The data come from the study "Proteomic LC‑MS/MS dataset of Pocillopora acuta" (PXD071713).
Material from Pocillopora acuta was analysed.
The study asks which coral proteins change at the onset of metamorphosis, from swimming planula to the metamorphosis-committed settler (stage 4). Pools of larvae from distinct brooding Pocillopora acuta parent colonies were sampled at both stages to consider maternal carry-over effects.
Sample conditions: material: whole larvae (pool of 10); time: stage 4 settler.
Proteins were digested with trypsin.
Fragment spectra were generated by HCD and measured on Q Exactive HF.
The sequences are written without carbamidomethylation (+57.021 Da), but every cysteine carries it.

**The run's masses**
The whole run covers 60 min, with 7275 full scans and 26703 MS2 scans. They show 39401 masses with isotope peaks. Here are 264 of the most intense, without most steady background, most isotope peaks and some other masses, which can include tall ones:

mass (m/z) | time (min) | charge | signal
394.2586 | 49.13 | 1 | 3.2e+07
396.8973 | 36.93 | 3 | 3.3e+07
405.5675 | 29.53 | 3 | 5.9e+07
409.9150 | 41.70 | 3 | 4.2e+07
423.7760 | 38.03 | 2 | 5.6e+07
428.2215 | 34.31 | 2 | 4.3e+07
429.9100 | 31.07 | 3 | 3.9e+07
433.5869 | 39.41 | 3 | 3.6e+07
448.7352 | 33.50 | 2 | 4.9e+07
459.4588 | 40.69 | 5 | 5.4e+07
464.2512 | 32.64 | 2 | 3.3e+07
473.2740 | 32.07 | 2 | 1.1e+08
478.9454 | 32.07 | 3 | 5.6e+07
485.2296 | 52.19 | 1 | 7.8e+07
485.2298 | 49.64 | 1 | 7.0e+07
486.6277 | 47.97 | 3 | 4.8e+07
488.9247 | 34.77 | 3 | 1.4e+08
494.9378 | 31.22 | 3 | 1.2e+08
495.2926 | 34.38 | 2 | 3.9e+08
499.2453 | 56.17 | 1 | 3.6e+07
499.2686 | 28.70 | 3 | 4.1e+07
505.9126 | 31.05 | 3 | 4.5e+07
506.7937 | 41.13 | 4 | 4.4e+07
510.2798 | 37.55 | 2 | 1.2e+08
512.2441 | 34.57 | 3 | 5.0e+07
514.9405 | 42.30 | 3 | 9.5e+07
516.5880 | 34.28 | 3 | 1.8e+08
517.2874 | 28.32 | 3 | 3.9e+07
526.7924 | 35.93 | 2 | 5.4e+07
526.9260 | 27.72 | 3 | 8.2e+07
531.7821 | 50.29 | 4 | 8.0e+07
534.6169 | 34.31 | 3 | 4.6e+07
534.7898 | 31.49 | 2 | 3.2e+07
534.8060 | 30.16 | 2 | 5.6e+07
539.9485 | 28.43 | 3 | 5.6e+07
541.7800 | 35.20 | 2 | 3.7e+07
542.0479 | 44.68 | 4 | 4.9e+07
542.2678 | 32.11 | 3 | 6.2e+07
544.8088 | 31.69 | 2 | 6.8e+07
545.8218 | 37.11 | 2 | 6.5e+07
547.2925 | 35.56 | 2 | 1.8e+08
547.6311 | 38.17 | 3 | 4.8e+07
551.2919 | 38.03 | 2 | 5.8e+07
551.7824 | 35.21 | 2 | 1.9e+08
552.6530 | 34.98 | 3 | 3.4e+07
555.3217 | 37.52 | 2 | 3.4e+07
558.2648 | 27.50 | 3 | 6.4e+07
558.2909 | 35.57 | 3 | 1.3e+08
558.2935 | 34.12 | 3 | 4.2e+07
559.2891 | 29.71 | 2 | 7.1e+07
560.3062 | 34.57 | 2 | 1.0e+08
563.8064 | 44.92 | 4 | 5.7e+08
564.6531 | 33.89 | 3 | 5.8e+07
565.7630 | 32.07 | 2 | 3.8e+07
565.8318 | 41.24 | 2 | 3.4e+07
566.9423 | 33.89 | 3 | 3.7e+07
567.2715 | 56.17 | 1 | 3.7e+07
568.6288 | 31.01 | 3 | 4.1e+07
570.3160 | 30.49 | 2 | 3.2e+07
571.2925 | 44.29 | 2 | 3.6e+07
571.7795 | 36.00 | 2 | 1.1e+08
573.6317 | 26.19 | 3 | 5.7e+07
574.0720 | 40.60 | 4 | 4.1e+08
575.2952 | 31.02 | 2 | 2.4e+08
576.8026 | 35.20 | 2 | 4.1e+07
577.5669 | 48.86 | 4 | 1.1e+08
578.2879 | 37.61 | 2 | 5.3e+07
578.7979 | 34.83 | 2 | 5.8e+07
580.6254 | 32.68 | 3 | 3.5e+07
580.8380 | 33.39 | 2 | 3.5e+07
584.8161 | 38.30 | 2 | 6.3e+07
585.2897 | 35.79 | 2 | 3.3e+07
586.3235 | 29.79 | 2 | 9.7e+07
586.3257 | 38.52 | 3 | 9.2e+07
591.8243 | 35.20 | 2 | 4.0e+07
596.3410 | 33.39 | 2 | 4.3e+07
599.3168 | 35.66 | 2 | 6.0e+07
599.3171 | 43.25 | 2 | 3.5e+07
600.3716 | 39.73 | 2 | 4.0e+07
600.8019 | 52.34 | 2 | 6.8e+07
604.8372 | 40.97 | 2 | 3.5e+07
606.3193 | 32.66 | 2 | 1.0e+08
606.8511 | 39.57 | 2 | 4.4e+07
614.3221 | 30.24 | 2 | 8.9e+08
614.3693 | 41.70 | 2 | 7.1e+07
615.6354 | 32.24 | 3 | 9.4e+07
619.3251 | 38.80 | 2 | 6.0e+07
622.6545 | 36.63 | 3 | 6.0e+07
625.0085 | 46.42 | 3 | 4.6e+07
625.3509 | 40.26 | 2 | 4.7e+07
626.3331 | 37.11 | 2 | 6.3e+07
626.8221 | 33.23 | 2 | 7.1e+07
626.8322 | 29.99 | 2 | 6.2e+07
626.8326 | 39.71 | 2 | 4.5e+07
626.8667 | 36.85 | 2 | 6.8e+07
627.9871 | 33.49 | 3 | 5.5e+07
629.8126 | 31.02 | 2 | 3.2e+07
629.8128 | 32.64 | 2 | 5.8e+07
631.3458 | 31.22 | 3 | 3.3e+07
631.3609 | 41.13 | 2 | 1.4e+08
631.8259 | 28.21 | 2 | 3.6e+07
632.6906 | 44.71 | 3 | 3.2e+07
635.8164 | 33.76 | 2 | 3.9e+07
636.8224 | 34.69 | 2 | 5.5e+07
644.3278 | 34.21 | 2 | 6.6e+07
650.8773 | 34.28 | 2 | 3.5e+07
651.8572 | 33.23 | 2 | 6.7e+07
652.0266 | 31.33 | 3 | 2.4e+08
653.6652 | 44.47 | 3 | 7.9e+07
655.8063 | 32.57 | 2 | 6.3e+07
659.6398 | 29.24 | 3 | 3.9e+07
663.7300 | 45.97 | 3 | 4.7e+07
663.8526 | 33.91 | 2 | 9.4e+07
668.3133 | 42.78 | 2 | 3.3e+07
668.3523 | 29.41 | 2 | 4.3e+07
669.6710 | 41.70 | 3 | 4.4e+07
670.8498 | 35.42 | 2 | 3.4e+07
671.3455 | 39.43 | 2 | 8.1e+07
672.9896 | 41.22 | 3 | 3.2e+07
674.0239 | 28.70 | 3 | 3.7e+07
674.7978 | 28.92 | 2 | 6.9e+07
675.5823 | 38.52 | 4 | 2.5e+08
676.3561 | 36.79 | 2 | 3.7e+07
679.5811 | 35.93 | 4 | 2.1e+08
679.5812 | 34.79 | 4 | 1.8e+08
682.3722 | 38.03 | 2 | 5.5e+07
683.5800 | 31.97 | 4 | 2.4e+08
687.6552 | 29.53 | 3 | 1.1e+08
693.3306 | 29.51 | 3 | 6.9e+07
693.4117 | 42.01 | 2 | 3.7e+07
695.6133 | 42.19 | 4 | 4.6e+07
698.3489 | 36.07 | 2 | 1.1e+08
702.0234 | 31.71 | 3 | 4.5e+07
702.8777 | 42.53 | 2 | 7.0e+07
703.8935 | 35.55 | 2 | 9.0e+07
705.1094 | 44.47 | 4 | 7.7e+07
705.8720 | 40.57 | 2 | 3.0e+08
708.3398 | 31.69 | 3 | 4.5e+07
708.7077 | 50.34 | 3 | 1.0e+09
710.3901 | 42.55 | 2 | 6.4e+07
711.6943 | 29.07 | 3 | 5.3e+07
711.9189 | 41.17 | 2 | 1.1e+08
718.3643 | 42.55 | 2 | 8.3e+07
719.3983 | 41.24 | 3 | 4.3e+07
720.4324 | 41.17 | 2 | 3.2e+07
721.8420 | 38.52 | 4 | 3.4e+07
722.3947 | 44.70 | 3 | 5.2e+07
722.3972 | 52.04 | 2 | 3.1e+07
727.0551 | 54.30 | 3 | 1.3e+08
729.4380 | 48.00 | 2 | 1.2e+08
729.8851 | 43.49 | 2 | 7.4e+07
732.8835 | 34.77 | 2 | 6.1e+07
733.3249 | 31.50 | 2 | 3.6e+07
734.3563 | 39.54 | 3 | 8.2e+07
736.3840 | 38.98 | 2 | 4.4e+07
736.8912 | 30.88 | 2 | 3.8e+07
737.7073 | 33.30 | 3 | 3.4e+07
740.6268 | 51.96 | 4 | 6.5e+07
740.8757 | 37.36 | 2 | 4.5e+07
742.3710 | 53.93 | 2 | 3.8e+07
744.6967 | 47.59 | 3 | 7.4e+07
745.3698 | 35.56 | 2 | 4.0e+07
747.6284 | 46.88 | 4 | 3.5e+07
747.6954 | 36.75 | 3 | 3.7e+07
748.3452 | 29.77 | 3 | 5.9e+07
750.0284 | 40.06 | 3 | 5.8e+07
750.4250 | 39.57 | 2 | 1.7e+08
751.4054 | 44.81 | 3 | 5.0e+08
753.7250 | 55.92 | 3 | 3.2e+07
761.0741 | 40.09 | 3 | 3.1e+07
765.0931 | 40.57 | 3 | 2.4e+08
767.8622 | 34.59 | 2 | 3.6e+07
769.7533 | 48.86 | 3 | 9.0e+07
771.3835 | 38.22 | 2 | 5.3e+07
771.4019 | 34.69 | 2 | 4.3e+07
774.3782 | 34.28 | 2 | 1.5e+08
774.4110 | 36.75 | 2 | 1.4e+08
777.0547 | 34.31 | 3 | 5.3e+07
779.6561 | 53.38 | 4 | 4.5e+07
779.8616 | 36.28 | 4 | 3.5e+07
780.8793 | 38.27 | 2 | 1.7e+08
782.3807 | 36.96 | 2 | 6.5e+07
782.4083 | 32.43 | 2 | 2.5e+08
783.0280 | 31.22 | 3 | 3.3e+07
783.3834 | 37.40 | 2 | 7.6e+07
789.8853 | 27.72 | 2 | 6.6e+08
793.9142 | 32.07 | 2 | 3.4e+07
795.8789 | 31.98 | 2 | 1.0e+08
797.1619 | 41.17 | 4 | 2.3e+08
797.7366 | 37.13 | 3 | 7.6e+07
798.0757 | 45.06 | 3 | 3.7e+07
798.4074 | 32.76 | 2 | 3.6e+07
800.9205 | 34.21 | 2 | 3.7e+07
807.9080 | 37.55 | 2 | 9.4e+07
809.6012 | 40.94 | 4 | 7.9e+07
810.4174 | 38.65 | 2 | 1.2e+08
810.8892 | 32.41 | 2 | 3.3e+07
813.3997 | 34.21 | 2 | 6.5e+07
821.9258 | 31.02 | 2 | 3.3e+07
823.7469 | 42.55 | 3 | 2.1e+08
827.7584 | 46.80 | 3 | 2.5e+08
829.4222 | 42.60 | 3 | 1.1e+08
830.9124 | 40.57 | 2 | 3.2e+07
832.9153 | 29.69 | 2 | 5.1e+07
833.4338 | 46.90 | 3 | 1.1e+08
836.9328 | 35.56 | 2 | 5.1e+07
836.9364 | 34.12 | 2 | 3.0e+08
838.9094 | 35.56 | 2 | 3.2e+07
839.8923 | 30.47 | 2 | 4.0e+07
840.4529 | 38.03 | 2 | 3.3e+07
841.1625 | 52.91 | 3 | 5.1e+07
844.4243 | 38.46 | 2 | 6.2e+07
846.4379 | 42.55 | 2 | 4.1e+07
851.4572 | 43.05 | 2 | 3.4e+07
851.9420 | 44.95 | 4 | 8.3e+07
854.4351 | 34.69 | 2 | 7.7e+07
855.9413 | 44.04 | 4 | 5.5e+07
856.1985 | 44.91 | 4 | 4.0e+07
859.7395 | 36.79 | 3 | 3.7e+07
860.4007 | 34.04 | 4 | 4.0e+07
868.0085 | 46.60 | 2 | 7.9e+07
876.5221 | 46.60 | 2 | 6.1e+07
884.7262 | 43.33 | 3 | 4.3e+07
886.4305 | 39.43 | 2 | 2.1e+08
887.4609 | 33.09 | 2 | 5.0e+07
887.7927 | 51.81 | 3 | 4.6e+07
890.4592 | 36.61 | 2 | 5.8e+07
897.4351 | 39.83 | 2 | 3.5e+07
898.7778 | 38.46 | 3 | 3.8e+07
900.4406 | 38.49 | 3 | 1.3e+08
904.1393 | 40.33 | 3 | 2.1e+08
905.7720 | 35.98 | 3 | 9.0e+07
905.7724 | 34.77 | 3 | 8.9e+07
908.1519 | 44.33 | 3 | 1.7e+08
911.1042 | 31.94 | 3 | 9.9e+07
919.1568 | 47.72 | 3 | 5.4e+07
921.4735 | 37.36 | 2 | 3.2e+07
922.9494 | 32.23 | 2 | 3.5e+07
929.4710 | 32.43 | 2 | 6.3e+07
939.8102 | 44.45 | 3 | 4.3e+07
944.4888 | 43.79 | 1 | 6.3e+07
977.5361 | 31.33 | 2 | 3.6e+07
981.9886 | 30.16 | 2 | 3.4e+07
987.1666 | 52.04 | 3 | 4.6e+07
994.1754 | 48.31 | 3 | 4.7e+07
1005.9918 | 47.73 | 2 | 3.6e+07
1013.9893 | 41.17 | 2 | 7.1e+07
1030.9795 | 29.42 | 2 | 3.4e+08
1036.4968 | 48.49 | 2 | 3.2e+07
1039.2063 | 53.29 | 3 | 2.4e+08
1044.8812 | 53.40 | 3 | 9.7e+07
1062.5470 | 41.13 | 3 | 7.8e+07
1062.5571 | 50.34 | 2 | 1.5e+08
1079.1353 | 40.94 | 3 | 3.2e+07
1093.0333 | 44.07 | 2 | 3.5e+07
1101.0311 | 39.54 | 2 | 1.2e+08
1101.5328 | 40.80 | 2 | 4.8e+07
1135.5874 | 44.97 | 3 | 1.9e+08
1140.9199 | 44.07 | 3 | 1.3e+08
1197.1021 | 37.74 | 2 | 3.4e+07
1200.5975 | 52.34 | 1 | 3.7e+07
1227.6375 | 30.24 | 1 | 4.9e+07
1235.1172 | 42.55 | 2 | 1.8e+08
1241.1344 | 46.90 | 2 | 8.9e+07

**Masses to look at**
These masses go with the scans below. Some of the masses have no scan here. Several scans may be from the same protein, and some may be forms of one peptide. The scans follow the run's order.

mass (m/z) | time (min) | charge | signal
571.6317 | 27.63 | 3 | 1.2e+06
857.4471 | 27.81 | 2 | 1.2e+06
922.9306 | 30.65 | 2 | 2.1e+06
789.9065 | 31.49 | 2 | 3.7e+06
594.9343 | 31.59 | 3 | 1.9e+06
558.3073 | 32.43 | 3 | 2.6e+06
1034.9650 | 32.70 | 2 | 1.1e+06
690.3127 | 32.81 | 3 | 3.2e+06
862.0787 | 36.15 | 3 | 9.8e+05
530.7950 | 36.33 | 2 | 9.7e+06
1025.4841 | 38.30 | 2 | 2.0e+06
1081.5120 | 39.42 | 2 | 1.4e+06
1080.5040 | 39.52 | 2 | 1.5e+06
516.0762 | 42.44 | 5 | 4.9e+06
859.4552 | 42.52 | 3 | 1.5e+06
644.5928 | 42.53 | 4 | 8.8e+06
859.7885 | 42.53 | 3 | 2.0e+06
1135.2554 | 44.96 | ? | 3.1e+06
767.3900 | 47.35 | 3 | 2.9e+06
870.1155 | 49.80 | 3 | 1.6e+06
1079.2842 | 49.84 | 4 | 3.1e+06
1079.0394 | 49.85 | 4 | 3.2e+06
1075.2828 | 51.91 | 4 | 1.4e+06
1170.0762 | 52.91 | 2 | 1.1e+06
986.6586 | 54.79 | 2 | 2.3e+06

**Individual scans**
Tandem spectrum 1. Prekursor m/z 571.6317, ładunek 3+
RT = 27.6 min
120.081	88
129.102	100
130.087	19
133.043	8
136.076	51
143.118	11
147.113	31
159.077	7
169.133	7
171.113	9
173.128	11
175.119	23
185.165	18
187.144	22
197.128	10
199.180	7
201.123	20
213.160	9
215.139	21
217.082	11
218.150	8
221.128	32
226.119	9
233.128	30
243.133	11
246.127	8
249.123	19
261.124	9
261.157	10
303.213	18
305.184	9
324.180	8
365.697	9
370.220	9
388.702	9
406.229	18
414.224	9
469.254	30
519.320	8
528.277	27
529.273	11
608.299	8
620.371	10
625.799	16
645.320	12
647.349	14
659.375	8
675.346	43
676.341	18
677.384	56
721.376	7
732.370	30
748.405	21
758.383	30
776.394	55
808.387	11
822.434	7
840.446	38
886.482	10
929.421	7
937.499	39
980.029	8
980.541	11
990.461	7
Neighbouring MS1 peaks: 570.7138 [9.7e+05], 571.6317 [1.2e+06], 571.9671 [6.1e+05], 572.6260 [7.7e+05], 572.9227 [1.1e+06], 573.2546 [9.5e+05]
Best hit: LREEFTPYGTITSAK, probability 99%
Protein: Polyadenylate-binding protein (pdam_00018319, A0A3M6U9U0, Pocillopora damicornis)
Peak identities: 147.11 -> y1 | 218.15 -> y2 | 305.18 -> y3 | 406.23 -> y4 | 677.38 -> y7 | 840.45 -> y8 | 937.50 -> y9 | 469.25 -> y9 2+ | 528.28 -> b4 | 675.35 -> b5 | 776.39 -> b6 | 388.70 -> b6 2+ | 129.10 -> y1-H2O | 130.09 -> y1-NH3 | 201.12 -> y2-NH3 | 659.38 -> y7-H2O | 822.43 -> y8-H2O | 758.38 -> b6-H2O | 647.35 -> a5 | 159.08 -> int. GT | 187.14 -> int. TI-CO | 197.13 -> int. TI-H2O | 215.14 -> int. TI | 221.13 -> int. FT-CO | 233.13 -> int. PY-CO | 249.12 -> int. FT | 261.12 -> int. PY | 120.08 -> imm F | 136.08 -> imm Y

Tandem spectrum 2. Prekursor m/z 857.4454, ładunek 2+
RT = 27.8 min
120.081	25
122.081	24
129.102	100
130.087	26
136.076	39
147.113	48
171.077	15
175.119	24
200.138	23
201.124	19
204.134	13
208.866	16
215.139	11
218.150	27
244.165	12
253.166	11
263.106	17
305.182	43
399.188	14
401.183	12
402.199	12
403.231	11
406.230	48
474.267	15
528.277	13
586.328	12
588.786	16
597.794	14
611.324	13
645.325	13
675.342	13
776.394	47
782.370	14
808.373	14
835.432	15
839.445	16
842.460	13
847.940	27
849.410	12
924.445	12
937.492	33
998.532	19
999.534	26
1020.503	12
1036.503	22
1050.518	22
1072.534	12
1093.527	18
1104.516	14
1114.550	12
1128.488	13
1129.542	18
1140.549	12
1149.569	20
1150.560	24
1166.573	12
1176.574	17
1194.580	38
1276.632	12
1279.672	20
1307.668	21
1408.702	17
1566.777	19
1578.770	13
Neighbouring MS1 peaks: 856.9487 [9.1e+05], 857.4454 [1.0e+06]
Best hit: LREEFTPYGTITSAK at M+1, probability 99%
Protein: Polyadenylate-binding protein (pdam_00018319, A0A3M6U9U0, Pocillopora damicornis)
Peak identities: 147.11 -> y1 | 218.15 -> y2 | 305.18 -> y3 | 406.23 -> y4 | 937.49 -> y9 | 528.28 -> b4 | 675.34 -> b5 | 776.39 -> b6 | 1036.50 -> b8 | 1093.53 -> b9 | 1194.58 -> b10 | 597.79 -> b10 2+ | 1307.67 -> b11 | 1408.70 -> b12 | 1566.78 -> b14 | 129.10 -> y1-H2O | 130.09 -> y1-NH3 | 200.14 -> y2-H2O | 201.12 -> y2-NH3 | 253.17 -> b2-NH3 | 1176.57 -> b10-H2O | 588.79 -> b10-H2O 2+ | 645.33 -> b11-H2O 2+ | 1279.67 -> a11 | 847.94 -> parent-H2O 2+ | 215.14 -> int. TI | 120.08 -> imm F | 136.08 -> imm Y

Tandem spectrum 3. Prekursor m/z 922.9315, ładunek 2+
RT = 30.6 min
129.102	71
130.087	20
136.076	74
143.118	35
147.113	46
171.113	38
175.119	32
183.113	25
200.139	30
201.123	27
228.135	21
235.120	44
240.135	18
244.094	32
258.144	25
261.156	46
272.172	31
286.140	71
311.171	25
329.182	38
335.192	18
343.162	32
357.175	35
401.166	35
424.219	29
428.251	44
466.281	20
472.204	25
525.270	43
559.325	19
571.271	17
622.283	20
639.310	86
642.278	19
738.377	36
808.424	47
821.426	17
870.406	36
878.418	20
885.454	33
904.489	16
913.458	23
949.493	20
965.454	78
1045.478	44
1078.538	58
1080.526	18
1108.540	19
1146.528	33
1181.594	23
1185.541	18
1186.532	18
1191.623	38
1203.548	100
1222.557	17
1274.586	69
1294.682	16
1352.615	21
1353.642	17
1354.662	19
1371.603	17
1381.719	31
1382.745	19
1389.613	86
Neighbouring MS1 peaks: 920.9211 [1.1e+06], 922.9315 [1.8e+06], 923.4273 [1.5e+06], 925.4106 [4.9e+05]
Best hit: VADGLDAGTCFVNTYNK, probability 99%
Protein: 10-formyltetrahydrofolate dehydrogenase (pdam_00003300, A0A3M6TI13, Pocillopora damicornis)
Peak identities: 147.11 -> y1 | 261.16 -> y2 | 424.22 -> y3 | 525.27 -> y4 | 639.31 -> y5 | 738.38 -> y6 | 885.45 -> y7 | 1045.48 -> y8 | 1146.53 -> y9 | 1203.55 -> y10 | 1274.59 -> y11 | 1389.61 -> y12 | 171.11 -> b2 | 286.14 -> b3 | 343.16 -> b4 | 571.27 -> b6 | 129.10 -> y1-H2O | 130.09 -> y1-NH3 | 622.28 -> y5-NH3 | 1185.54 -> y10-H2O | 1371.60 -> y12-H2O | 143.12 -> a2 | 258.14 -> a3 | 244.09 -> int. ADG | 357.18 -> int. ADGL | 401.17 -> int. DGLD | 136.08 -> imm Y

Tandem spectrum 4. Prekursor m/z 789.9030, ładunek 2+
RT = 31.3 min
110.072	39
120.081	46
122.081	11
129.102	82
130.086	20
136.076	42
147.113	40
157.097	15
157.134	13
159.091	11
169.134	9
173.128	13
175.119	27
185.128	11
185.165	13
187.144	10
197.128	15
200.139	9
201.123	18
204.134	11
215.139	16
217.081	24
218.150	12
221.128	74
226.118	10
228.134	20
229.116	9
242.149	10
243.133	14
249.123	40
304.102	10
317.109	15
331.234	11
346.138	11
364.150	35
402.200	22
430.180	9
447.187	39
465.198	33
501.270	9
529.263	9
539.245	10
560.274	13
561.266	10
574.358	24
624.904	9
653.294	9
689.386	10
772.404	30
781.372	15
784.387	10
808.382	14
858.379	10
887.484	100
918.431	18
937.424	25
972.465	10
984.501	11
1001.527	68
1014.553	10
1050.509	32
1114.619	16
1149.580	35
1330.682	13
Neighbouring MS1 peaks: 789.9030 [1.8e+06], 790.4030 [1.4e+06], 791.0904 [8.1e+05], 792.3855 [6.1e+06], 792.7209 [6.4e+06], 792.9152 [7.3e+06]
Best hit: TFDTINPTDGSVLAK, probability 99%
Protein: 10-formyltetrahydrofolate dehydrogenase (pdam_00003300, A0A3M6TI13, Pocillopora damicornis)
Peak identities: 147.11 -> y1 | 218.15 -> y2 | 331.23 -> y3 | 574.36 -> y6 | 689.39 -> y7 | 887.48 -> y9 | 1001.53 -> y10 | 501.27 -> y10 2+ | 1114.62 -> y11 | 1330.68 -> y13 | 249.12 -> b2 | 364.15 -> b3 | 465.20 -> b4 | 129.10 -> y1-H2O | 130.09 -> y1-NH3 | 200.14 -> y2-H2O | 201.12 -> y2-NH3 | 984.50 -> y10-NH3 | 346.14 -> b3-H2O | 447.19 -> b4-H2O | 560.27 -> b5-H2O | 221.13 -> a2 | 157.13 -> int. LA-CO | 185.13 -> int. LA | 187.14 -> int. TI-CO | 197.13 -> int. TI-H2O | 215.14 -> int. TI | 217.08 -> int. DT | 228.13 -> int. IN | 120.08 -> imm F

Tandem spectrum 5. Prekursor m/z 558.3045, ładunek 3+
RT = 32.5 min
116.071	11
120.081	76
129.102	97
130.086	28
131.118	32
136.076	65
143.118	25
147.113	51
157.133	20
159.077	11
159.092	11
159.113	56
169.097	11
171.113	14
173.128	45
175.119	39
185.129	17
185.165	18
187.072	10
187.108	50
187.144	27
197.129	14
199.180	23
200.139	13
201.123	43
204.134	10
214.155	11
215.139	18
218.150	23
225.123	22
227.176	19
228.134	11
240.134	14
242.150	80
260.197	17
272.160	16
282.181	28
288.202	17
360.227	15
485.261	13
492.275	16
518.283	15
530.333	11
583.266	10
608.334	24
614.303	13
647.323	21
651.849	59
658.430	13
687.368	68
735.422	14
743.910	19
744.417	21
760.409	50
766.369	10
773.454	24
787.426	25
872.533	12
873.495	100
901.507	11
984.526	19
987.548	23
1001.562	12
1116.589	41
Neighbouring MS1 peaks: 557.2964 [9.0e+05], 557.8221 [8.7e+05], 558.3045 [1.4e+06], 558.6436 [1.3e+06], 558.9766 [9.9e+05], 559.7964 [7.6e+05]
Best hit: VSLASVEDVDKAVAAAK, probability 90%
Protein: a variant or close relative of 10-formyltetrahydrofolate dehydrogenase (pdam_00003300, A0A3M6TI13, Pocillopora damicornis)
Peak identities: 147.11 -> y1 | 218.15 -> y2 | 360.23 -> y4 | 530.33 -> y6 | 658.43 -> y7 | 773.45 -> y8 | 987.55 -> y10 | 1116.59 -> y11 | 608.33 -> y12 2+ | 651.85 -> y13 2+ | 687.37 -> y14 2+ | 743.91 -> y15 2+ | 787.43 -> y16 2+ | 187.11 -> b2 | 129.10 -> y1-H2O | 130.09 -> y1-NH3 | 200.14 -> y2-H2O | 201.12 -> y2-NH3 | 272.16 -> y3-NH3 | 169.10 -> b2-H2O | 282.18 -> b3-H2O | 159.11 -> a2 | 744.42 -> y15 2+ isotope
Likely also present: IQILEEELK [z=2] - 242.15 -> b2 | 260.20 -> y2 | 518.28 -> y4 | 647.32 -> y5 | 760.41 -> y6 | 873.50 -> y7

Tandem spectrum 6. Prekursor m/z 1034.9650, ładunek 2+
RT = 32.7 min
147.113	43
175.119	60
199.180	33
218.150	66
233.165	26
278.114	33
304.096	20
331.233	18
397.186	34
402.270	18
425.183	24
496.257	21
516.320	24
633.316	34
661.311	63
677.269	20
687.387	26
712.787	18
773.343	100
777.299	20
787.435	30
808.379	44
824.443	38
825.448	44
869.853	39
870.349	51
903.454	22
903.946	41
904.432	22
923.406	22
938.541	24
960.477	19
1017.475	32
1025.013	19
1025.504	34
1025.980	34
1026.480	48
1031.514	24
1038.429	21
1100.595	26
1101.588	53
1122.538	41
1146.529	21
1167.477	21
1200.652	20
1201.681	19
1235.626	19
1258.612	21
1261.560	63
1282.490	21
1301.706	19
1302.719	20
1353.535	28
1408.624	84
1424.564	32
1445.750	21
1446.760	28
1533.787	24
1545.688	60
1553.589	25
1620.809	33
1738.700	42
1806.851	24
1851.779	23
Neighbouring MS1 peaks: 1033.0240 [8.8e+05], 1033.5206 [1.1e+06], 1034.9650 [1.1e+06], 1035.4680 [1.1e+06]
Best hit: GYGFVHFDDEDAAENAIAK, probability 99%
Protein: Polyadenylate-binding protein (pdam_00018319, A0A3M6U9U0, Pocillopora damicornis)
Peak identities: 147.11 -> y1 | 218.15 -> y2 | 331.23 -> y3 | 402.27 -> y4 | 516.32 -> y5 | 787.44 -> y8 | 1031.51 -> y10 | 1146.53 -> y11 | 1261.56 -> y12 | 1408.62 -> y13 | 1545.69 -> y14 | 773.34 -> y14 2+ | 278.11 -> b3 | 425.18 -> b4 | 661.31 -> b6 | 808.38 -> b7 | 923.41 -> b8 | 1038.43 -> b9 | 1167.48 -> b10 | 1282.49 -> b11 | 1353.54 -> b12 | 677.27 -> b12 2+ | 1424.56 -> b13 | 712.79 -> b13 2+ | 777.30 -> b14 2+ | 1738.70 -> b16 | 869.85 -> b16 2+ | 1851.78 -> b17 | 397.19 -> a4 | 633.32 -> a6 | 870.35 -> b16 2+ isotope

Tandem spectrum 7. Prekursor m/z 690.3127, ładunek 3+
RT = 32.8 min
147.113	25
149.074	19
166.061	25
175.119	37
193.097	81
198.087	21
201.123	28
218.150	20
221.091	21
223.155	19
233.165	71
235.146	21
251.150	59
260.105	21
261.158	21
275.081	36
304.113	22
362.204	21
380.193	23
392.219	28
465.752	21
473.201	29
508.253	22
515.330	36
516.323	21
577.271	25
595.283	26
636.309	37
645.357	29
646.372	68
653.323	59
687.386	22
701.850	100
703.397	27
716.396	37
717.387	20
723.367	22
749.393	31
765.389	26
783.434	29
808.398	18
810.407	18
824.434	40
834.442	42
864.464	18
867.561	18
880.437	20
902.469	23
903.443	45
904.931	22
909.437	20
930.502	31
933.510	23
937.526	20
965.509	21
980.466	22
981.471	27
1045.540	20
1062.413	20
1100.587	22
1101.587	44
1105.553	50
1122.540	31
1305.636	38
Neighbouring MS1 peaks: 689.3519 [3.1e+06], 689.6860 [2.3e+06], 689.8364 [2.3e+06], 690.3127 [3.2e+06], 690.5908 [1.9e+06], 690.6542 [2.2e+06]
The same neutral mass as scan 6, in a different charge state and at about the same time. Recurring here: scan 6's y1, y2 and y5.
Best hit: GYGFVHFDDEDAAENAIAK, probability 90%
Protein: Polyadenylate-binding protein (pdam_00018319, A0A3M6U9U0, Pocillopora damicornis)
Peak identities: 147.11 -> y1 | 218.15 -> y2 | 516.32 -> y5 | 645.36 -> y6 | 716.40 -> y7 | 902.47 -> y9 | 221.09 -> b2 | 201.12 -> y2-NH3 | 260.11 -> b3-H2O | 193.10 -> a2
Likely also present: MQTNDDKINQMIQFADR [z=3] - 175.12 -> y1 | 508.25 -> y4 | 636.31 -> y5 | 749.39 -> y6 | 880.44 -> y7 | 1122.54 -> y9

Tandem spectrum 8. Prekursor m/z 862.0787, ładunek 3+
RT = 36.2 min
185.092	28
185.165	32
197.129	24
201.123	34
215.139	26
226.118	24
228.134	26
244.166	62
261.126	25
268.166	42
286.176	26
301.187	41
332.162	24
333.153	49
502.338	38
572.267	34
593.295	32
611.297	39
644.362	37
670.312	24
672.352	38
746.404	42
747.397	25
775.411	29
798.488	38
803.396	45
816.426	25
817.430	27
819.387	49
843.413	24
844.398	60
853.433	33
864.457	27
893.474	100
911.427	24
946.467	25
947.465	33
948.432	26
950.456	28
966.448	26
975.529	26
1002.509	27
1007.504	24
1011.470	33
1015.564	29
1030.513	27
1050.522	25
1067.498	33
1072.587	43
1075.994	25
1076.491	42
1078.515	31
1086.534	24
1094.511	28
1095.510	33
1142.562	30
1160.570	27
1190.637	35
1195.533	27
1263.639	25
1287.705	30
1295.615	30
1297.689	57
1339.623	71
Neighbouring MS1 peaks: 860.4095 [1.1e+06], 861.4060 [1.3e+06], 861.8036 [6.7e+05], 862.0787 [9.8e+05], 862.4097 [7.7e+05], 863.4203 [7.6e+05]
Best hit: FGQVEEAAEAIELTEEERAM(ox)EGK at M+2, probability 60% or anything else, probability 40%
Protein: 10-formyltetrahydrofolate dehydrogenase (pdam_00003300, A0A3M6TI13, Pocillopora damicornis), if the peptide is right
Peak identities: 1195.53 -> y10 | 911.43 -> y16 2+ | 1011.47 -> y18 2+ | 1075.99 -> y19 2+ | 333.15 -> b3 | 1067.50 -> y19-NH3 2+ | 1076.49 -> y19 2+ isotope

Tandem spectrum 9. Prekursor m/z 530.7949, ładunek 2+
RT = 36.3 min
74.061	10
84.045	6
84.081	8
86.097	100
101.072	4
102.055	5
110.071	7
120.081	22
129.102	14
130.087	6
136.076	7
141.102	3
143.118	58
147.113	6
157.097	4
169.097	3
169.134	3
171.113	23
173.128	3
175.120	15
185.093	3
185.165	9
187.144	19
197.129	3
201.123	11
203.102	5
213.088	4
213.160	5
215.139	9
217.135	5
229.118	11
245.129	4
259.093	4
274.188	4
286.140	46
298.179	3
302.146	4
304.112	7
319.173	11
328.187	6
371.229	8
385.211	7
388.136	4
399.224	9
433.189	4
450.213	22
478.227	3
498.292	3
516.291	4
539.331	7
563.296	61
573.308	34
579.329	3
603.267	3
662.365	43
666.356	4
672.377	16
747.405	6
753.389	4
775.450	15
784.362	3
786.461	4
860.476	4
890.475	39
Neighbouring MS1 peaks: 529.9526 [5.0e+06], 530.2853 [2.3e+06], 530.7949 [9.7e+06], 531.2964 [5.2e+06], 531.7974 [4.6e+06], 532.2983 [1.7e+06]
Best hit: GIDLVIMGSR, probability 99%
Protein: UspA domain-containing protein (pdam_00013203, A0A3M6UAP3, Pocillopora damicornis)
Peak identities: 175.12 -> y1 | 319.17 -> y3 | 450.21 -> y4 | 563.30 -> y5 | 662.37 -> y6 | 775.45 -> y7 | 890.48 -> y8 | 171.11 -> b2 | 286.14 -> b3 | 399.22 -> b4 | 498.29 -> b5 | 302.15 -> y3-NH3 | 433.19 -> y4-NH3 | 143.12 -> a2 | 371.23 -> a4 | 185.17 -> int. LV-CO | 201.12 -> int. ID-CO | 213.16 -> int. LV | 229.12 -> int. ID | 328.19 -> int. DLV | 86.10 -> imm L/I

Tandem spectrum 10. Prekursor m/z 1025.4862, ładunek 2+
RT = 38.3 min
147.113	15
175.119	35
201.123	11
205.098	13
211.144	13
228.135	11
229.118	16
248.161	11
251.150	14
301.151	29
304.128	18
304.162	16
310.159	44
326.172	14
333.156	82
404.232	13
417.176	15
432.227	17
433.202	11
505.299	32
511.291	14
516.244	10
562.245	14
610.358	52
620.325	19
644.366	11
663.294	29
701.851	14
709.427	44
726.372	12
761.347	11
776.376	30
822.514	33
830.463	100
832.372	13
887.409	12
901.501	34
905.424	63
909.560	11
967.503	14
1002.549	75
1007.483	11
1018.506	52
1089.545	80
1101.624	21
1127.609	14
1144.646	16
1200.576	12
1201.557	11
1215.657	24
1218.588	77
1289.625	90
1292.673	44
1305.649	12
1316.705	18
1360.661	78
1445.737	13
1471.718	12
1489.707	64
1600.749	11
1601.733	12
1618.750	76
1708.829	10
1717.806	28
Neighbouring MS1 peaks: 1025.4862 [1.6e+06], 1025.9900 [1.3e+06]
Best hit: FGQVEEAAEAIELTEEER, probability 99%
Protein: 10-formyltetrahydrofolate dehydrogenase (pdam_00003300, A0A3M6TI13, Pocillopora damicornis)
Peak identities: 175.12 -> y1 | 304.16 -> y2 | 433.20 -> y3 | 562.25 -> y4 | 663.29 -> y5 | 776.38 -> y6 | 905.42 -> y7 | 1018.51 -> y8 | 1089.55 -> y9 | 1218.59 -> y10 | 1289.63 -> y11 | 1360.66 -> y12 | 1489.71 -> y13 | 1618.75 -> y14 | 1717.81 -> y15 | 205.10 -> b2 | 333.16 -> b3 | 432.23 -> b4 | 761.35 -> b7 | 887.41 -> y7-H2O | 1200.58 -> y10-H2O | 1201.56 -> y10-NH3 | 1601.73 -> y14-NH3 | 1600.75 -> b15-NH3 | 404.23 -> a4 | 201.12 -> int. VE-CO | 228.14 -> int. QV | 229.12 -> int. VE

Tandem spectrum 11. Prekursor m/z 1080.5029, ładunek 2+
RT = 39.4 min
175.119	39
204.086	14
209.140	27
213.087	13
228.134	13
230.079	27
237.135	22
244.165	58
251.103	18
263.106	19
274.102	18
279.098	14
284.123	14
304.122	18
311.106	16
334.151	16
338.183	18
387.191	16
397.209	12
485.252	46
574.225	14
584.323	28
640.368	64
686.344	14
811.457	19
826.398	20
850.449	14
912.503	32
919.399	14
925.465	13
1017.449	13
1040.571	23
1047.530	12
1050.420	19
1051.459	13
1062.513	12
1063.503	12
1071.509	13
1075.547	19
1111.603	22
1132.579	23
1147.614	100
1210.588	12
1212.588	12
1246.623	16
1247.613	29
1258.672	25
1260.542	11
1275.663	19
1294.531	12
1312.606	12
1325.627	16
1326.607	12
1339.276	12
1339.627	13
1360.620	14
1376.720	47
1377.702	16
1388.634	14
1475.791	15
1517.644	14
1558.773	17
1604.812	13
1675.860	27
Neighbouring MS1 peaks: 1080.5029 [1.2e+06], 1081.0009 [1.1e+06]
Best hit: YM(ox)SGFGNEFASEALPDALPK, probability 90%
Protein: Homogentisate 1,2-dioxygenase (pdam_00011468, A0A3M6URR6, Pocillopora damicornis)
Peak identities: 244.17 -> y2 | 640.37 -> y6 | 1040.57 -> y10 | 1111.60 -> y11 | 1258.67 -> y12 | 1558.77 -> y15 | 925.47 -> y18 2+ | 311.11 -> b2 | 1071.51 -> parent-H2O 2+
Likely also present: SDAIVAEVTQPSLGVGYEIGR [z=2] - 175.12 -> y1 | 274.10 -> b3 | 387.19 -> b4 | 850.45 -> y8 | 1147.61 -> y11 | 1376.72 -> y13 | 1475.79 -> y14 | 1675.86 -> y16

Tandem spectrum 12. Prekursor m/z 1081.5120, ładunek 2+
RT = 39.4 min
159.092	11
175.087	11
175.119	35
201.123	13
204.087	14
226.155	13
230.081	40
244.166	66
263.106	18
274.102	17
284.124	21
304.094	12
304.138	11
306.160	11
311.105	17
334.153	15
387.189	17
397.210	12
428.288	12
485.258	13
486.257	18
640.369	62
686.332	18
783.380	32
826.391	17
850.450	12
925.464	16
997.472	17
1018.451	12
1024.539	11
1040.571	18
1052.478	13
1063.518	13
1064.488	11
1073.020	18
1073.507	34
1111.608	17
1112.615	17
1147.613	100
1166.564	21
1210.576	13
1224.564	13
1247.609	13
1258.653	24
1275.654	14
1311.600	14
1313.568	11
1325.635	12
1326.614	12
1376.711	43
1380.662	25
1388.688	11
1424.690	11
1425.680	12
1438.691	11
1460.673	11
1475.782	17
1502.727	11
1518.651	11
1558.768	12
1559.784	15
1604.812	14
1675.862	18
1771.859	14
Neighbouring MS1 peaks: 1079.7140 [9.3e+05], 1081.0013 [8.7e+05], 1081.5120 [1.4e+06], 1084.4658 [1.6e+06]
Best hit: YM(ox)SGFGNEFASEALPDALPK at M+2, probability 80% or YM(ox)SGFGN(deam)EFASEALPDALPK at M+1, probability 5%
The extra dalton could be deamidation or an isotope peak.
Protein: Homogentisate 1,2-dioxygenase (pdam_00011468, A0A3M6URR6, Pocillopora damicornis)
Peak identities under the best match: 244.17 -> y2 | 428.29 -> y4 | 640.37 -> y6 | 1040.57 -> y10 | 1111.61 -> y11 | 1258.65 -> y12 | 1558.77 -> y15 | 925.46 -> y18 2+ | 311.11 -> b2 | 226.16 -> y2-H2O | 284.12 -> int. PDA | 397.21 -> int. ALPD | 1112.62 -> y11 isotope | 1559.78 -> y15 isotope

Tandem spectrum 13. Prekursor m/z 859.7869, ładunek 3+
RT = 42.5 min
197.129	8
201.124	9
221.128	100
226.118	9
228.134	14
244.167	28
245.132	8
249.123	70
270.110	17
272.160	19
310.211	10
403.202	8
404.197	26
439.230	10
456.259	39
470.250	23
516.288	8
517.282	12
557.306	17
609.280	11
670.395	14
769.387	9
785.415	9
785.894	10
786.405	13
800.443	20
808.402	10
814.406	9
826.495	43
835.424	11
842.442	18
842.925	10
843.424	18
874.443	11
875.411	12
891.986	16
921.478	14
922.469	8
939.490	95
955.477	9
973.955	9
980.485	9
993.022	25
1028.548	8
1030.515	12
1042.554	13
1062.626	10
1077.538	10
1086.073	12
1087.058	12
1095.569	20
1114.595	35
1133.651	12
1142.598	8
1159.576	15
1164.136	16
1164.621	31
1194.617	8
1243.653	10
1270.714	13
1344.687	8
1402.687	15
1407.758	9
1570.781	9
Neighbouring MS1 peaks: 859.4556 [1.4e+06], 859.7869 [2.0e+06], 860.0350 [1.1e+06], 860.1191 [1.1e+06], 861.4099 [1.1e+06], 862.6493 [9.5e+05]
Best hit: TFVGSVSDYVLHHAHVPVIICPK at M+2, probability 99%
Protein: UspA domain-containing protein (pdam_00013203, A0A3M6UAP3, Pocillopora damicornis)
Peak identities: 244.17 -> y2 | 404.20 -> y3 | 517.28 -> y4 | 826.50 -> y7 | 1062.63 -> y9 | 1133.65 -> y10 | 1270.71 -> y11 | 1407.76 -> y12 | 891.99 -> y15 2+ | 993.02 -> y17 2+ | 1042.55 -> y18 2+ | 1086.07 -> y19 2+ | 1114.60 -> y20 2+ | 1164.14 -> y21 2+ | 249.12 -> b2 | 221.13 -> a2 | 310.21 -> int. PVI

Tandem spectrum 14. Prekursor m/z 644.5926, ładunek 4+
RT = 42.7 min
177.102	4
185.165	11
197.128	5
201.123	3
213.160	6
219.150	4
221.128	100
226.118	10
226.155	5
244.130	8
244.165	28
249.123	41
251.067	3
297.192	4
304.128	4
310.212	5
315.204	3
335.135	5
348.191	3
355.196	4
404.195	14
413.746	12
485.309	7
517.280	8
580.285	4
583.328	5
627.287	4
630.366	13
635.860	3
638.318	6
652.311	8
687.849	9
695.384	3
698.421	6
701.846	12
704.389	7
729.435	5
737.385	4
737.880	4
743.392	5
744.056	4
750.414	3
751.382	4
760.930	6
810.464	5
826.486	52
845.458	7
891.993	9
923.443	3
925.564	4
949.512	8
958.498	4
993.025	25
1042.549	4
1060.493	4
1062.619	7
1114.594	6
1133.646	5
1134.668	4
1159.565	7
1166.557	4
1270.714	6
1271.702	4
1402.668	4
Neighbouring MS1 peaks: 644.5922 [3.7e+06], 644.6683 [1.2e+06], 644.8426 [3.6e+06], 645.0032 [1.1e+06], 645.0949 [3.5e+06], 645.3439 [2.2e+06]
Best hit: TFVGSVSDYVLHHAHVPVIICPK, probability 99%
Protein: UspA domain-containing protein (pdam_00013203, A0A3M6UAP3, Pocillopora damicornis)
Peak identities: 244.17 -> y2 | 404.20 -> y3 | 517.28 -> y4 | 630.37 -> y5 | 729.44 -> y6 | 826.49 -> y7 | 413.75 -> y7 2+ | 925.56 -> y8 | 1062.62 -> y9 | 1133.65 -> y10 | 1270.71 -> y11 | 635.86 -> y11 2+ | 704.39 -> y12 2+ | 760.93 -> y13 2+ | 810.46 -> y14 2+ | 891.99 -> y15 2+ | 949.51 -> y16 2+ | 993.03 -> y17 2+ | 1042.55 -> y18 2+ | 695.38 -> y18 3+ | 1114.59 -> y20 2+ | 743.39 -> y20 3+ | 249.12 -> b2 | 348.19 -> b3 | 226.16 -> y2-H2O | 221.13 -> a2 | 185.17 -> int. VL-CO | 197.13 -> int. VP | 213.16 -> int. VL | 226.12 -> int. VGS-H2O | 244.13 -> int. VGS | 310.21 -> int. PVI | 583.33 -> int. PVIIC

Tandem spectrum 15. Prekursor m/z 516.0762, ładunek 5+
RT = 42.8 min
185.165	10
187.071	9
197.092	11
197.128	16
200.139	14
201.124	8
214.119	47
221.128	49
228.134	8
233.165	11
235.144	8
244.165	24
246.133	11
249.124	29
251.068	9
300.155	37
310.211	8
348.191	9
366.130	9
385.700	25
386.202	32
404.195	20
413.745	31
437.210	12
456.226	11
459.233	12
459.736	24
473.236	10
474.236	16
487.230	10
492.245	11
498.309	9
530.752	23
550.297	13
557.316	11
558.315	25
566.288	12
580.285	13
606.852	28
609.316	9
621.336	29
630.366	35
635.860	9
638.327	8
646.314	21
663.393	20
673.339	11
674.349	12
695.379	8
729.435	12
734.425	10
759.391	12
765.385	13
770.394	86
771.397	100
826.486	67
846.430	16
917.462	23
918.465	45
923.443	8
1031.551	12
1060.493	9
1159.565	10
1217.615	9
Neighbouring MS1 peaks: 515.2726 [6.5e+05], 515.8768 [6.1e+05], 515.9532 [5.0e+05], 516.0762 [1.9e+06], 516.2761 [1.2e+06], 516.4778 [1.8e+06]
Best hit: TFVGSVSDYVLHHAHVPVIICPK at M+1, probability 90%
Protein: UspA domain-containing protein (pdam_00013203, A0A3M6UAP3, Pocillopora damicornis)
Peak identities: 244.17 -> y2 | 404.20 -> y3 | 630.37 -> y5 | 729.44 -> y6 | 826.49 -> y7 | 413.75 -> y7 2+ | 635.86 -> y11 2+ | 695.38 -> y18 3+ | 249.12 -> b2 | 348.19 -> b3 | 492.25 -> b5 | 474.24 -> b5-H2O | 221.13 -> a2 | 310.21 -> int. PVI | 366.13 -> int. SDY

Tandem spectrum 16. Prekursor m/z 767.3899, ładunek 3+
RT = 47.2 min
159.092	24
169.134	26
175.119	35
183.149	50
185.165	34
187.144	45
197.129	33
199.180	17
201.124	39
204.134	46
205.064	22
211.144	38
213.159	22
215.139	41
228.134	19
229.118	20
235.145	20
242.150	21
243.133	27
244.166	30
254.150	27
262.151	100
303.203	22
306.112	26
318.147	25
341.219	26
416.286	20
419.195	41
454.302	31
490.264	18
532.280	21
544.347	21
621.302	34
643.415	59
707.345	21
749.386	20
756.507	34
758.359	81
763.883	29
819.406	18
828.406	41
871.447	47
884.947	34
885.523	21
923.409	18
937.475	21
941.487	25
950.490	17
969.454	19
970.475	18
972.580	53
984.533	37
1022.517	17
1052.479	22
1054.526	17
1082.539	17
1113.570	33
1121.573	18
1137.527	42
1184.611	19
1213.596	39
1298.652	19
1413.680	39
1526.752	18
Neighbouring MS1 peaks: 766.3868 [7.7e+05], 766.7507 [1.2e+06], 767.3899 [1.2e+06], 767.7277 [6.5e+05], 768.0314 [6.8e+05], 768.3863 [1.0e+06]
Best hit: ITGM(ox)LLEIDNAELLHMLDSR, probability 99%
Protein: Polyadenylate-binding protein (pdam_00018319, A0A3M6U9U0, Pocillopora damicornis)
Peak identities: 175.12 -> y1 | 262.15 -> y2 | 490.26 -> y4 | 621.30 -> y5 | 758.36 -> y6 | 871.45 -> y7 | 984.53 -> y8 | 1113.57 -> y9 | 1184.61 -> y10 | 1298.65 -> y11 | 1413.68 -> y12 | 707.35 -> y12 2+ | 1526.75 -> y13 | 763.88 -> y13 2+ | 828.41 -> y14 2+ | 884.95 -> y15 2+ | 941.49 -> y16 2+ | 215.14 -> b2 | 419.20 -> b4 | 532.28 -> b5 | 819.41 -> y14-H2O 2+ | 197.13 -> b2-H2O | 254.15 -> b3-H2O | 1054.53 -> b19-H2O 2+ | 187.14 -> a2 | 244.17 -> a3 | 201.12 -> int. ID-CO | 205.06 -> int. GM(ox) | 229.12 -> int. ID | 243.13 -> int. LE | 306.11 -> int. TGM(ox) | 318.15 -> int. GM(ox)L

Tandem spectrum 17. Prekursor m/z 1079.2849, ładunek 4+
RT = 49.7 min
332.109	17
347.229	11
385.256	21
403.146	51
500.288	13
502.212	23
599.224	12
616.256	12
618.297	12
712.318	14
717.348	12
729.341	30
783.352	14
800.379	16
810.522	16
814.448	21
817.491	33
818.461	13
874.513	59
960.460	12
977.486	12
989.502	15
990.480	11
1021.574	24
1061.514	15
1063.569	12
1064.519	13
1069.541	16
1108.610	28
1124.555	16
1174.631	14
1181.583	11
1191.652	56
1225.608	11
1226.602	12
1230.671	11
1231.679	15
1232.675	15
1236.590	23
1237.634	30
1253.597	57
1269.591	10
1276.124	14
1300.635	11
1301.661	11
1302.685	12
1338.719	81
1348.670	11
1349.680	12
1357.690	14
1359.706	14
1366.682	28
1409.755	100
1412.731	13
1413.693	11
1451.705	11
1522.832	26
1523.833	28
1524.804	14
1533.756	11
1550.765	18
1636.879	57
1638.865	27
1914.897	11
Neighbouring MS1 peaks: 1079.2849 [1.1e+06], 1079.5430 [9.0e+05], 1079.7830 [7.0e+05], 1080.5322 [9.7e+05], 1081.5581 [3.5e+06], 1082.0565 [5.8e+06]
Best hit: QLDRPGYFFEPTVFTDVKDNTFLSQEESFGPIM(ox)IISK at M+2, probability 55% or QLDRPGYFFEPTVFTDVKDN(deam)TFLSQEESFGPIM(ox)IISK at M+1, probability 30% or anything else, probability 15%
The extra dalton could be deamidation or an isotope peak.
Protein: 10-formyltetrahydrofolate dehydrogenase (pdam_00003300, A0A3M6TI13, Pocillopora damicornis)
Peak identities under the best match: 347.23 -> y3 | 817.49 -> y7 | 874.51 -> y8 | 1021.57 -> y9 | 1108.61 -> y10 | 1237.63 -> y11 | 1366.68 -> y12 | 977.49 -> b8 | 1124.56 -> b9 | 1253.60 -> b10 | 1451.71 -> b12 | 1550.77 -> b13 | 1348.67 -> y12-H2O | 1349.68 -> y12-NH3 | 960.46 -> b8-NH3 | 1236.59 -> b10-NH3 | 618.30 -> b10-H2O 2+ | 717.35 -> b12-H2O 2+ | 1533.76 -> b13-NH3 | 1300.64 -> b22-H2O 2+ | 1225.61 -> a10 | 1226.60 -> a10 isotope

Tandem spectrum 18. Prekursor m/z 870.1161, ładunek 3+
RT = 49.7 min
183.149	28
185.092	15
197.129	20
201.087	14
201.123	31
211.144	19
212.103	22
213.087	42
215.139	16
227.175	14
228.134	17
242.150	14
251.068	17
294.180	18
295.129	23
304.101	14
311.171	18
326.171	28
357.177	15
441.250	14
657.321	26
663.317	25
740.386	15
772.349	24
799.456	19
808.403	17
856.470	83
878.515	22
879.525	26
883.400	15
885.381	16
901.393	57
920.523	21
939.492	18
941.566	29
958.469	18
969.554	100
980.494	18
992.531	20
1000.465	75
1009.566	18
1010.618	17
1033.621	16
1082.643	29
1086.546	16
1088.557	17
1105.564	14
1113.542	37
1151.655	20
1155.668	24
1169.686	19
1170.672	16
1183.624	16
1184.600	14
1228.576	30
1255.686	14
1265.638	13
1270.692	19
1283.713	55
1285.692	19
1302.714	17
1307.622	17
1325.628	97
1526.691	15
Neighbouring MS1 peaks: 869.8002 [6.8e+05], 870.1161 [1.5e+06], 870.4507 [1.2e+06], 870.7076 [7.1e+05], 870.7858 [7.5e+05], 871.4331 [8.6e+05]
Best hit: LREIWTGILSNPDIVEDTDFFK, probability 99%
Protein: 10-formyltetrahydrofolate dehydrogenase (pdam_00003300, A0A3M6TI13, Pocillopora damicornis)
Peak identities: 294.18 -> y2 | 441.25 -> y3 | 657.32 -> y5 | 772.35 -> y6 | 901.39 -> y7 | 1000.47 -> y8 | 1113.54 -> y9 | 1228.58 -> y10 | 1325.63 -> y11 | 663.32 -> y11 2+ | 1526.69 -> y13 | 1105.56 -> y19 2+ | 799.46 -> b6 | 856.47 -> b7 | 969.55 -> b8 | 1082.64 -> b9 | 1169.69 -> b10 | 1283.71 -> b11 | 883.40 -> y7-H2O | 1307.62 -> y11-H2O | 1151.66 -> b10-H2O | 185.09 -> int. PD-CO | 201.12 -> int. LS | 212.10 -> int. NP | 213.09 -> int. PD | 227.18 -> int. IL | 326.17 -> int. PDI

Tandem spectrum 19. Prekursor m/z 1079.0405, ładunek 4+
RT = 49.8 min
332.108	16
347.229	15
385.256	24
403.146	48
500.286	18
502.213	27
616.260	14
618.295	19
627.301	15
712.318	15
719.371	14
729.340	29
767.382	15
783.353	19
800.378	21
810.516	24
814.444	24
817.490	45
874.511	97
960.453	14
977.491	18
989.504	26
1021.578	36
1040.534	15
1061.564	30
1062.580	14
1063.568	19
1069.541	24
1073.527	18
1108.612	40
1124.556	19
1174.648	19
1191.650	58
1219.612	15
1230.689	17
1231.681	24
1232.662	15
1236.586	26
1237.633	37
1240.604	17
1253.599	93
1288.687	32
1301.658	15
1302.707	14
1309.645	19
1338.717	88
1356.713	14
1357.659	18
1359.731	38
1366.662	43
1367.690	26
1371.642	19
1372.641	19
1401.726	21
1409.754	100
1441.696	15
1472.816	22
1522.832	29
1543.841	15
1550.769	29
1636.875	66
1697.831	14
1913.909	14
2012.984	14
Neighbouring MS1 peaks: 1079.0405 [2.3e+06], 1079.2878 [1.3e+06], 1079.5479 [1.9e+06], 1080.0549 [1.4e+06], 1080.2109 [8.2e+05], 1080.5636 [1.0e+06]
Best hit: QLDRPGYFFEPTVFTDVKDNTFLSQEESFGPIM(ox)IISK at M+1, probability 70% or QLDRPGYFFEPTVFTDVKDN(deam)TFLSQEESFGPIM(ox)IISK, probability 15% or anything else, probability 15%
The extra dalton could be deamidation or an isotope peak.
Protein: 10-formyltetrahydrofolate dehydrogenase (pdam_00003300, A0A3M6TI13, Pocillopora damicornis)
Peak identities under the best match: 347.23 -> y3 | 817.49 -> y7 | 874.51 -> y8 | 1021.58 -> y9 | 1108.61 -> y10 | 767.38 -> y20 3+ | 1357.66 -> y35 3+ | 977.49 -> b8 | 1124.56 -> b9 | 1253.60 -> b10 | 627.30 -> b10 2+ | 1550.77 -> b13 | 1697.83 -> b14 | 1913.91 -> b16 | 2012.98 -> b17 | 1309.65 -> b22 2+ | 810.52 -> y8-CH4SO | 960.45 -> b8-NH3 | 1236.59 -> b10-NH3 | 618.30 -> b10-H2O 2+

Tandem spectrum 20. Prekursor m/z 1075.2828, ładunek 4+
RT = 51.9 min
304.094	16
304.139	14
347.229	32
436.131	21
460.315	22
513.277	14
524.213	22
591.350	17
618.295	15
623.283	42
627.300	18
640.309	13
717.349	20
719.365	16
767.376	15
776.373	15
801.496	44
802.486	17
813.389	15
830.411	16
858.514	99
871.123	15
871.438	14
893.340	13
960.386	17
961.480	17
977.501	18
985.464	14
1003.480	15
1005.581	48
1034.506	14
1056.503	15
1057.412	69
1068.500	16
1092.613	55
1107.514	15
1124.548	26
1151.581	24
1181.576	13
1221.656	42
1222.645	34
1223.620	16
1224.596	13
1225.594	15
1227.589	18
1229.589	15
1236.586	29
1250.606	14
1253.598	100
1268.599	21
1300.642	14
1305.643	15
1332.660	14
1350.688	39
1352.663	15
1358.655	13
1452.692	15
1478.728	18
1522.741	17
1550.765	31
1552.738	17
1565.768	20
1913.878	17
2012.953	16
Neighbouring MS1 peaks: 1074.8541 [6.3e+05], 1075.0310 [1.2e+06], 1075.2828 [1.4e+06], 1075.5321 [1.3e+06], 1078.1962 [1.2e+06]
Best hit: QLDRPGYFFEPTVFTDVKDN(deam)TFLSQEESFGPIMIISK at M+1, probability 85% or anything else, probability 15%
Protein: 10-formyltetrahydrofolate dehydrogenase (pdam_00003300, A0A3M6TI13, Pocillopora damicornis)
Peak identities: 347.23 -> y3 | 460.32 -> y4 | 591.35 -> y5 | 801.50 -> y7 | 858.51 -> y8 | 1005.58 -> y9 | 1092.61 -> y10 | 1221.66 -> y11 | 1350.69 -> y12 | 1478.73 -> y13 | 1565.77 -> y14 | 1300.64 -> y23 2+ | 1522.74 -> y27 2+ | 1352.66 -> y35 3+ | 513.28 -> b4 | 830.41 -> b7 | 977.50 -> b8 | 1124.55 -> b9 | 1253.60 -> b10 | 627.30 -> b10 2+ | 1550.77 -> b13 | 1913.88 -> b16 | 2012.95 -> b17 | 1236.59 -> b21 2+ | 813.39 -> b7-NH3 | 1107.51 -> b9-NH3 | 618.30 -> b10-H2O 2+ | 1332.66 -> b11-H2O | 717.35 -> b12-H2O 2+ | 767.38 -> b13-NH3 2+ | 1227.59 -> b21-H2O 2+ | 1225.59 -> a10

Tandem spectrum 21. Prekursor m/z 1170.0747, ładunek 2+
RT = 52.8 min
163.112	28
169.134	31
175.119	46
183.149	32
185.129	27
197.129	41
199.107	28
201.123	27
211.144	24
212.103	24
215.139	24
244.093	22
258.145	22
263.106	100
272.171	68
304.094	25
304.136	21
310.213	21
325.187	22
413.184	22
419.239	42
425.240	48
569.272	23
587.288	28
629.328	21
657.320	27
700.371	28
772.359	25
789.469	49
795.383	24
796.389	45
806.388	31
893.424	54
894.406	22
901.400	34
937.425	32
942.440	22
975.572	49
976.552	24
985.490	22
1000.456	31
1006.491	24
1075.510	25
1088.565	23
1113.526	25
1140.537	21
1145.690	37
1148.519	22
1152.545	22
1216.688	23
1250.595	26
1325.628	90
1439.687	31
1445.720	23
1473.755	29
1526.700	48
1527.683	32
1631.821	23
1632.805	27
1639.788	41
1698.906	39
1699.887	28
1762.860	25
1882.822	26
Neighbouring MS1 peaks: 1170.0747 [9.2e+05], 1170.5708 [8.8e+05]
Compared with scan 18, the neutral mass is about 269.19 Da lighter. The peaks in common include that scan's y5, y6, y7, y8, y9, y11 and y13. Moved by the same mass: scan 18's b7 to 587.29 (b5 here), b8 to 700.37 (b6 here).
Best hit: EIWTGILSNPDIVEDTDFFK, probability 99%
Protein: 10-formyltetrahydrofolate dehydrogenase (pdam_00003300, A0A3M6TI13, Pocillopora damicornis)
Peak identities: 657.32 -> y5 | 772.36 -> y6 | 901.40 -> y7 | 1000.46 -> y8 | 1113.53 -> y9 | 1325.63 -> y11 | 1439.69 -> y12 | 1526.70 -> y13 | 1639.79 -> y14 | 587.29 -> b5 | 700.37 -> b6 | 569.27 -> b5-H2O | 215.14 -> a2 | 425.24 -> int. PDIV

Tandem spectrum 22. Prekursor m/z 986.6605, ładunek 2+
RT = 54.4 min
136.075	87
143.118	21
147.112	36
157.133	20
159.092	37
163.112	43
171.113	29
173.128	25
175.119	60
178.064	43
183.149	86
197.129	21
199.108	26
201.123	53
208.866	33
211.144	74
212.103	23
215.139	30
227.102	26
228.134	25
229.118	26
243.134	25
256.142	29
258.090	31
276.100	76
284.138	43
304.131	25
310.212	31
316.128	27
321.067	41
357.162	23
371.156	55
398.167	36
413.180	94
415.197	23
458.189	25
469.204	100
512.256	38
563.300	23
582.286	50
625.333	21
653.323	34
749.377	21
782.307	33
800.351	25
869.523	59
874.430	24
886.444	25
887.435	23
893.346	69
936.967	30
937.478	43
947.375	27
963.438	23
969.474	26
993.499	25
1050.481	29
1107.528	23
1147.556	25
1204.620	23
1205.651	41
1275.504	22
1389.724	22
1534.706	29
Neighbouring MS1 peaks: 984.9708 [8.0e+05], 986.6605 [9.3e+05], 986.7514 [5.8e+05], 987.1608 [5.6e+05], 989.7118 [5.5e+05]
Best hit: no confident match

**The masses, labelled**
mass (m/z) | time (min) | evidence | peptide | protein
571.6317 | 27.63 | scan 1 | LREEFTPYGTITSAK | Polyadenylate-binding protein (A0A3M6U9U0)
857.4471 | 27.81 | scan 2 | LREEFTPYGTITSAK at M+1 | Polyadenylate-binding protein (A0A3M6U9U0)
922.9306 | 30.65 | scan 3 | VADGLDAGTCFVNTYNK | 10-formyltetrahydrofolate dehydrogenase (A0A3M6TI13)
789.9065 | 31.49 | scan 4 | TFDTINPTDGSVLAK | 10-formyltetrahydrofolate dehydrogenase (A0A3M6TI13)
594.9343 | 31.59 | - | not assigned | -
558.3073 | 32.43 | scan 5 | VSLASVEDVDKAVAAAK | a variant or close relative of 10-formyltetrahydrofolate dehydrogenase (A0A3M6TI13)
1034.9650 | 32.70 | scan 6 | GYGFVHFDDEDAAENAIAK | Polyadenylate-binding protein (A0A3M6U9U0)
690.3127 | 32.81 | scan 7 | GYGFVHFDDEDAAENAIAK | Polyadenylate-binding protein (A0A3M6U9U0)
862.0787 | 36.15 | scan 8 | FGQVEEAAEAIELTEEERAM(ox)EGK at M+2 (uncertain) | 10-formyltetrahydrofolate dehydrogenase (A0A3M6TI13), if the peptide is right
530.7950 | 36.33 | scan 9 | GIDLVIMGSR | UspA domain-containing protein (A0A3M6UAP3)
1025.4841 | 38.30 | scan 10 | FGQVEEAAEAIELTEEER | 10-formyltetrahydrofolate dehydrogenase (A0A3M6TI13)
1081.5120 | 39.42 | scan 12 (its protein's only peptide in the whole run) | YM(ox)SGFGNEFASEALPDALPK at M+2 (uncertain) | Homogentisate 1,2-dioxygenase (A0A3M6URR6) (rests on one peptide)
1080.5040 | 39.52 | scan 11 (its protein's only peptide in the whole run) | YM(ox)SGFGNEFASEALPDALPK | Homogentisate 1,2-dioxygenase (A0A3M6URR6) (rests on one peptide)
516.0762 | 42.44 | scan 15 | TFVGSVSDYVLHHAHVPVIICPK at M+1 | UspA domain-containing protein (A0A3M6UAP3)
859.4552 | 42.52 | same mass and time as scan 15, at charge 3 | TFVGSVSDYVLHHAHVPVIICPK at M+1 | UspA domain-containing protein (A0A3M6UAP3)
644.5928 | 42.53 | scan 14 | TFVGSVSDYVLHHAHVPVIICPK | UspA domain-containing protein (A0A3M6UAP3)
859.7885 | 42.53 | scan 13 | TFVGSVSDYVLHHAHVPVIICPK at M+2 | UspA domain-containing protein (A0A3M6UAP3)
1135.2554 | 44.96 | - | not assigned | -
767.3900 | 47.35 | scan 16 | ITGM(ox)LLEIDNAELLHMLDSR | Polyadenylate-binding protein (A0A3M6U9U0)
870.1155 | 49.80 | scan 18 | LREIWTGILSNPDIVEDTDFFK | 10-formyltetrahydrofolate dehydrogenase (A0A3M6TI13)
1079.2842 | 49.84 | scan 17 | QLDRPGYFFEPTVFTDVKDNTFLSQEESFGPIM(ox)IISK at M+2 (uncertain) | 10-formyltetrahydrofolate dehydrogenase (A0A3M6TI13)
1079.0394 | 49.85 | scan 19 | QLDRPGYFFEPTVFTDVKDNTFLSQEESFGPIM(ox)IISK at M+1 (uncertain) | 10-formyltetrahydrofolate dehydrogenase (A0A3M6TI13)
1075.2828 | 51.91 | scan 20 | QLDRPGYFFEPTVFTDVKDN(deam)TFLSQEESFGPIMIISK at M+1 | 10-formyltetrahydrofolate dehydrogenase (A0A3M6TI13)
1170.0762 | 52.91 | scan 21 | EIWTGILSNPDIVEDTDFFK | 10-formyltetrahydrofolate dehydrogenase (A0A3M6TI13)
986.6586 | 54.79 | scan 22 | not assigned | -

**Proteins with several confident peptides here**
- Scans 1, 2, 6, 7 and 16: 3 peptides of Polyadenylate-binding protein (pdam_00018319, A0A3M6U9U0, Pocillopora damicornis). These scans cover residues 143-161, 314-328 and 590-609 of its 637 residues.
- Scans 3, 4, 5, 10, 17, 18, 19, 20 and 21: 7 peptides of 10-formyltetrahydrofolate dehydrogenase (pdam_00003300, A0A3M6TI13, Pocillopora damicornis) or of its close relatives. Scan 8 may belong here too.
- Scans 9, 13, 14 and 15: 2 peptides of UspA domain-containing protein (pdam_00013203, A0A3M6UAP3, Pocillopora damicornis). These scans cover residues 125-134 and 142-164 of its 165 residues.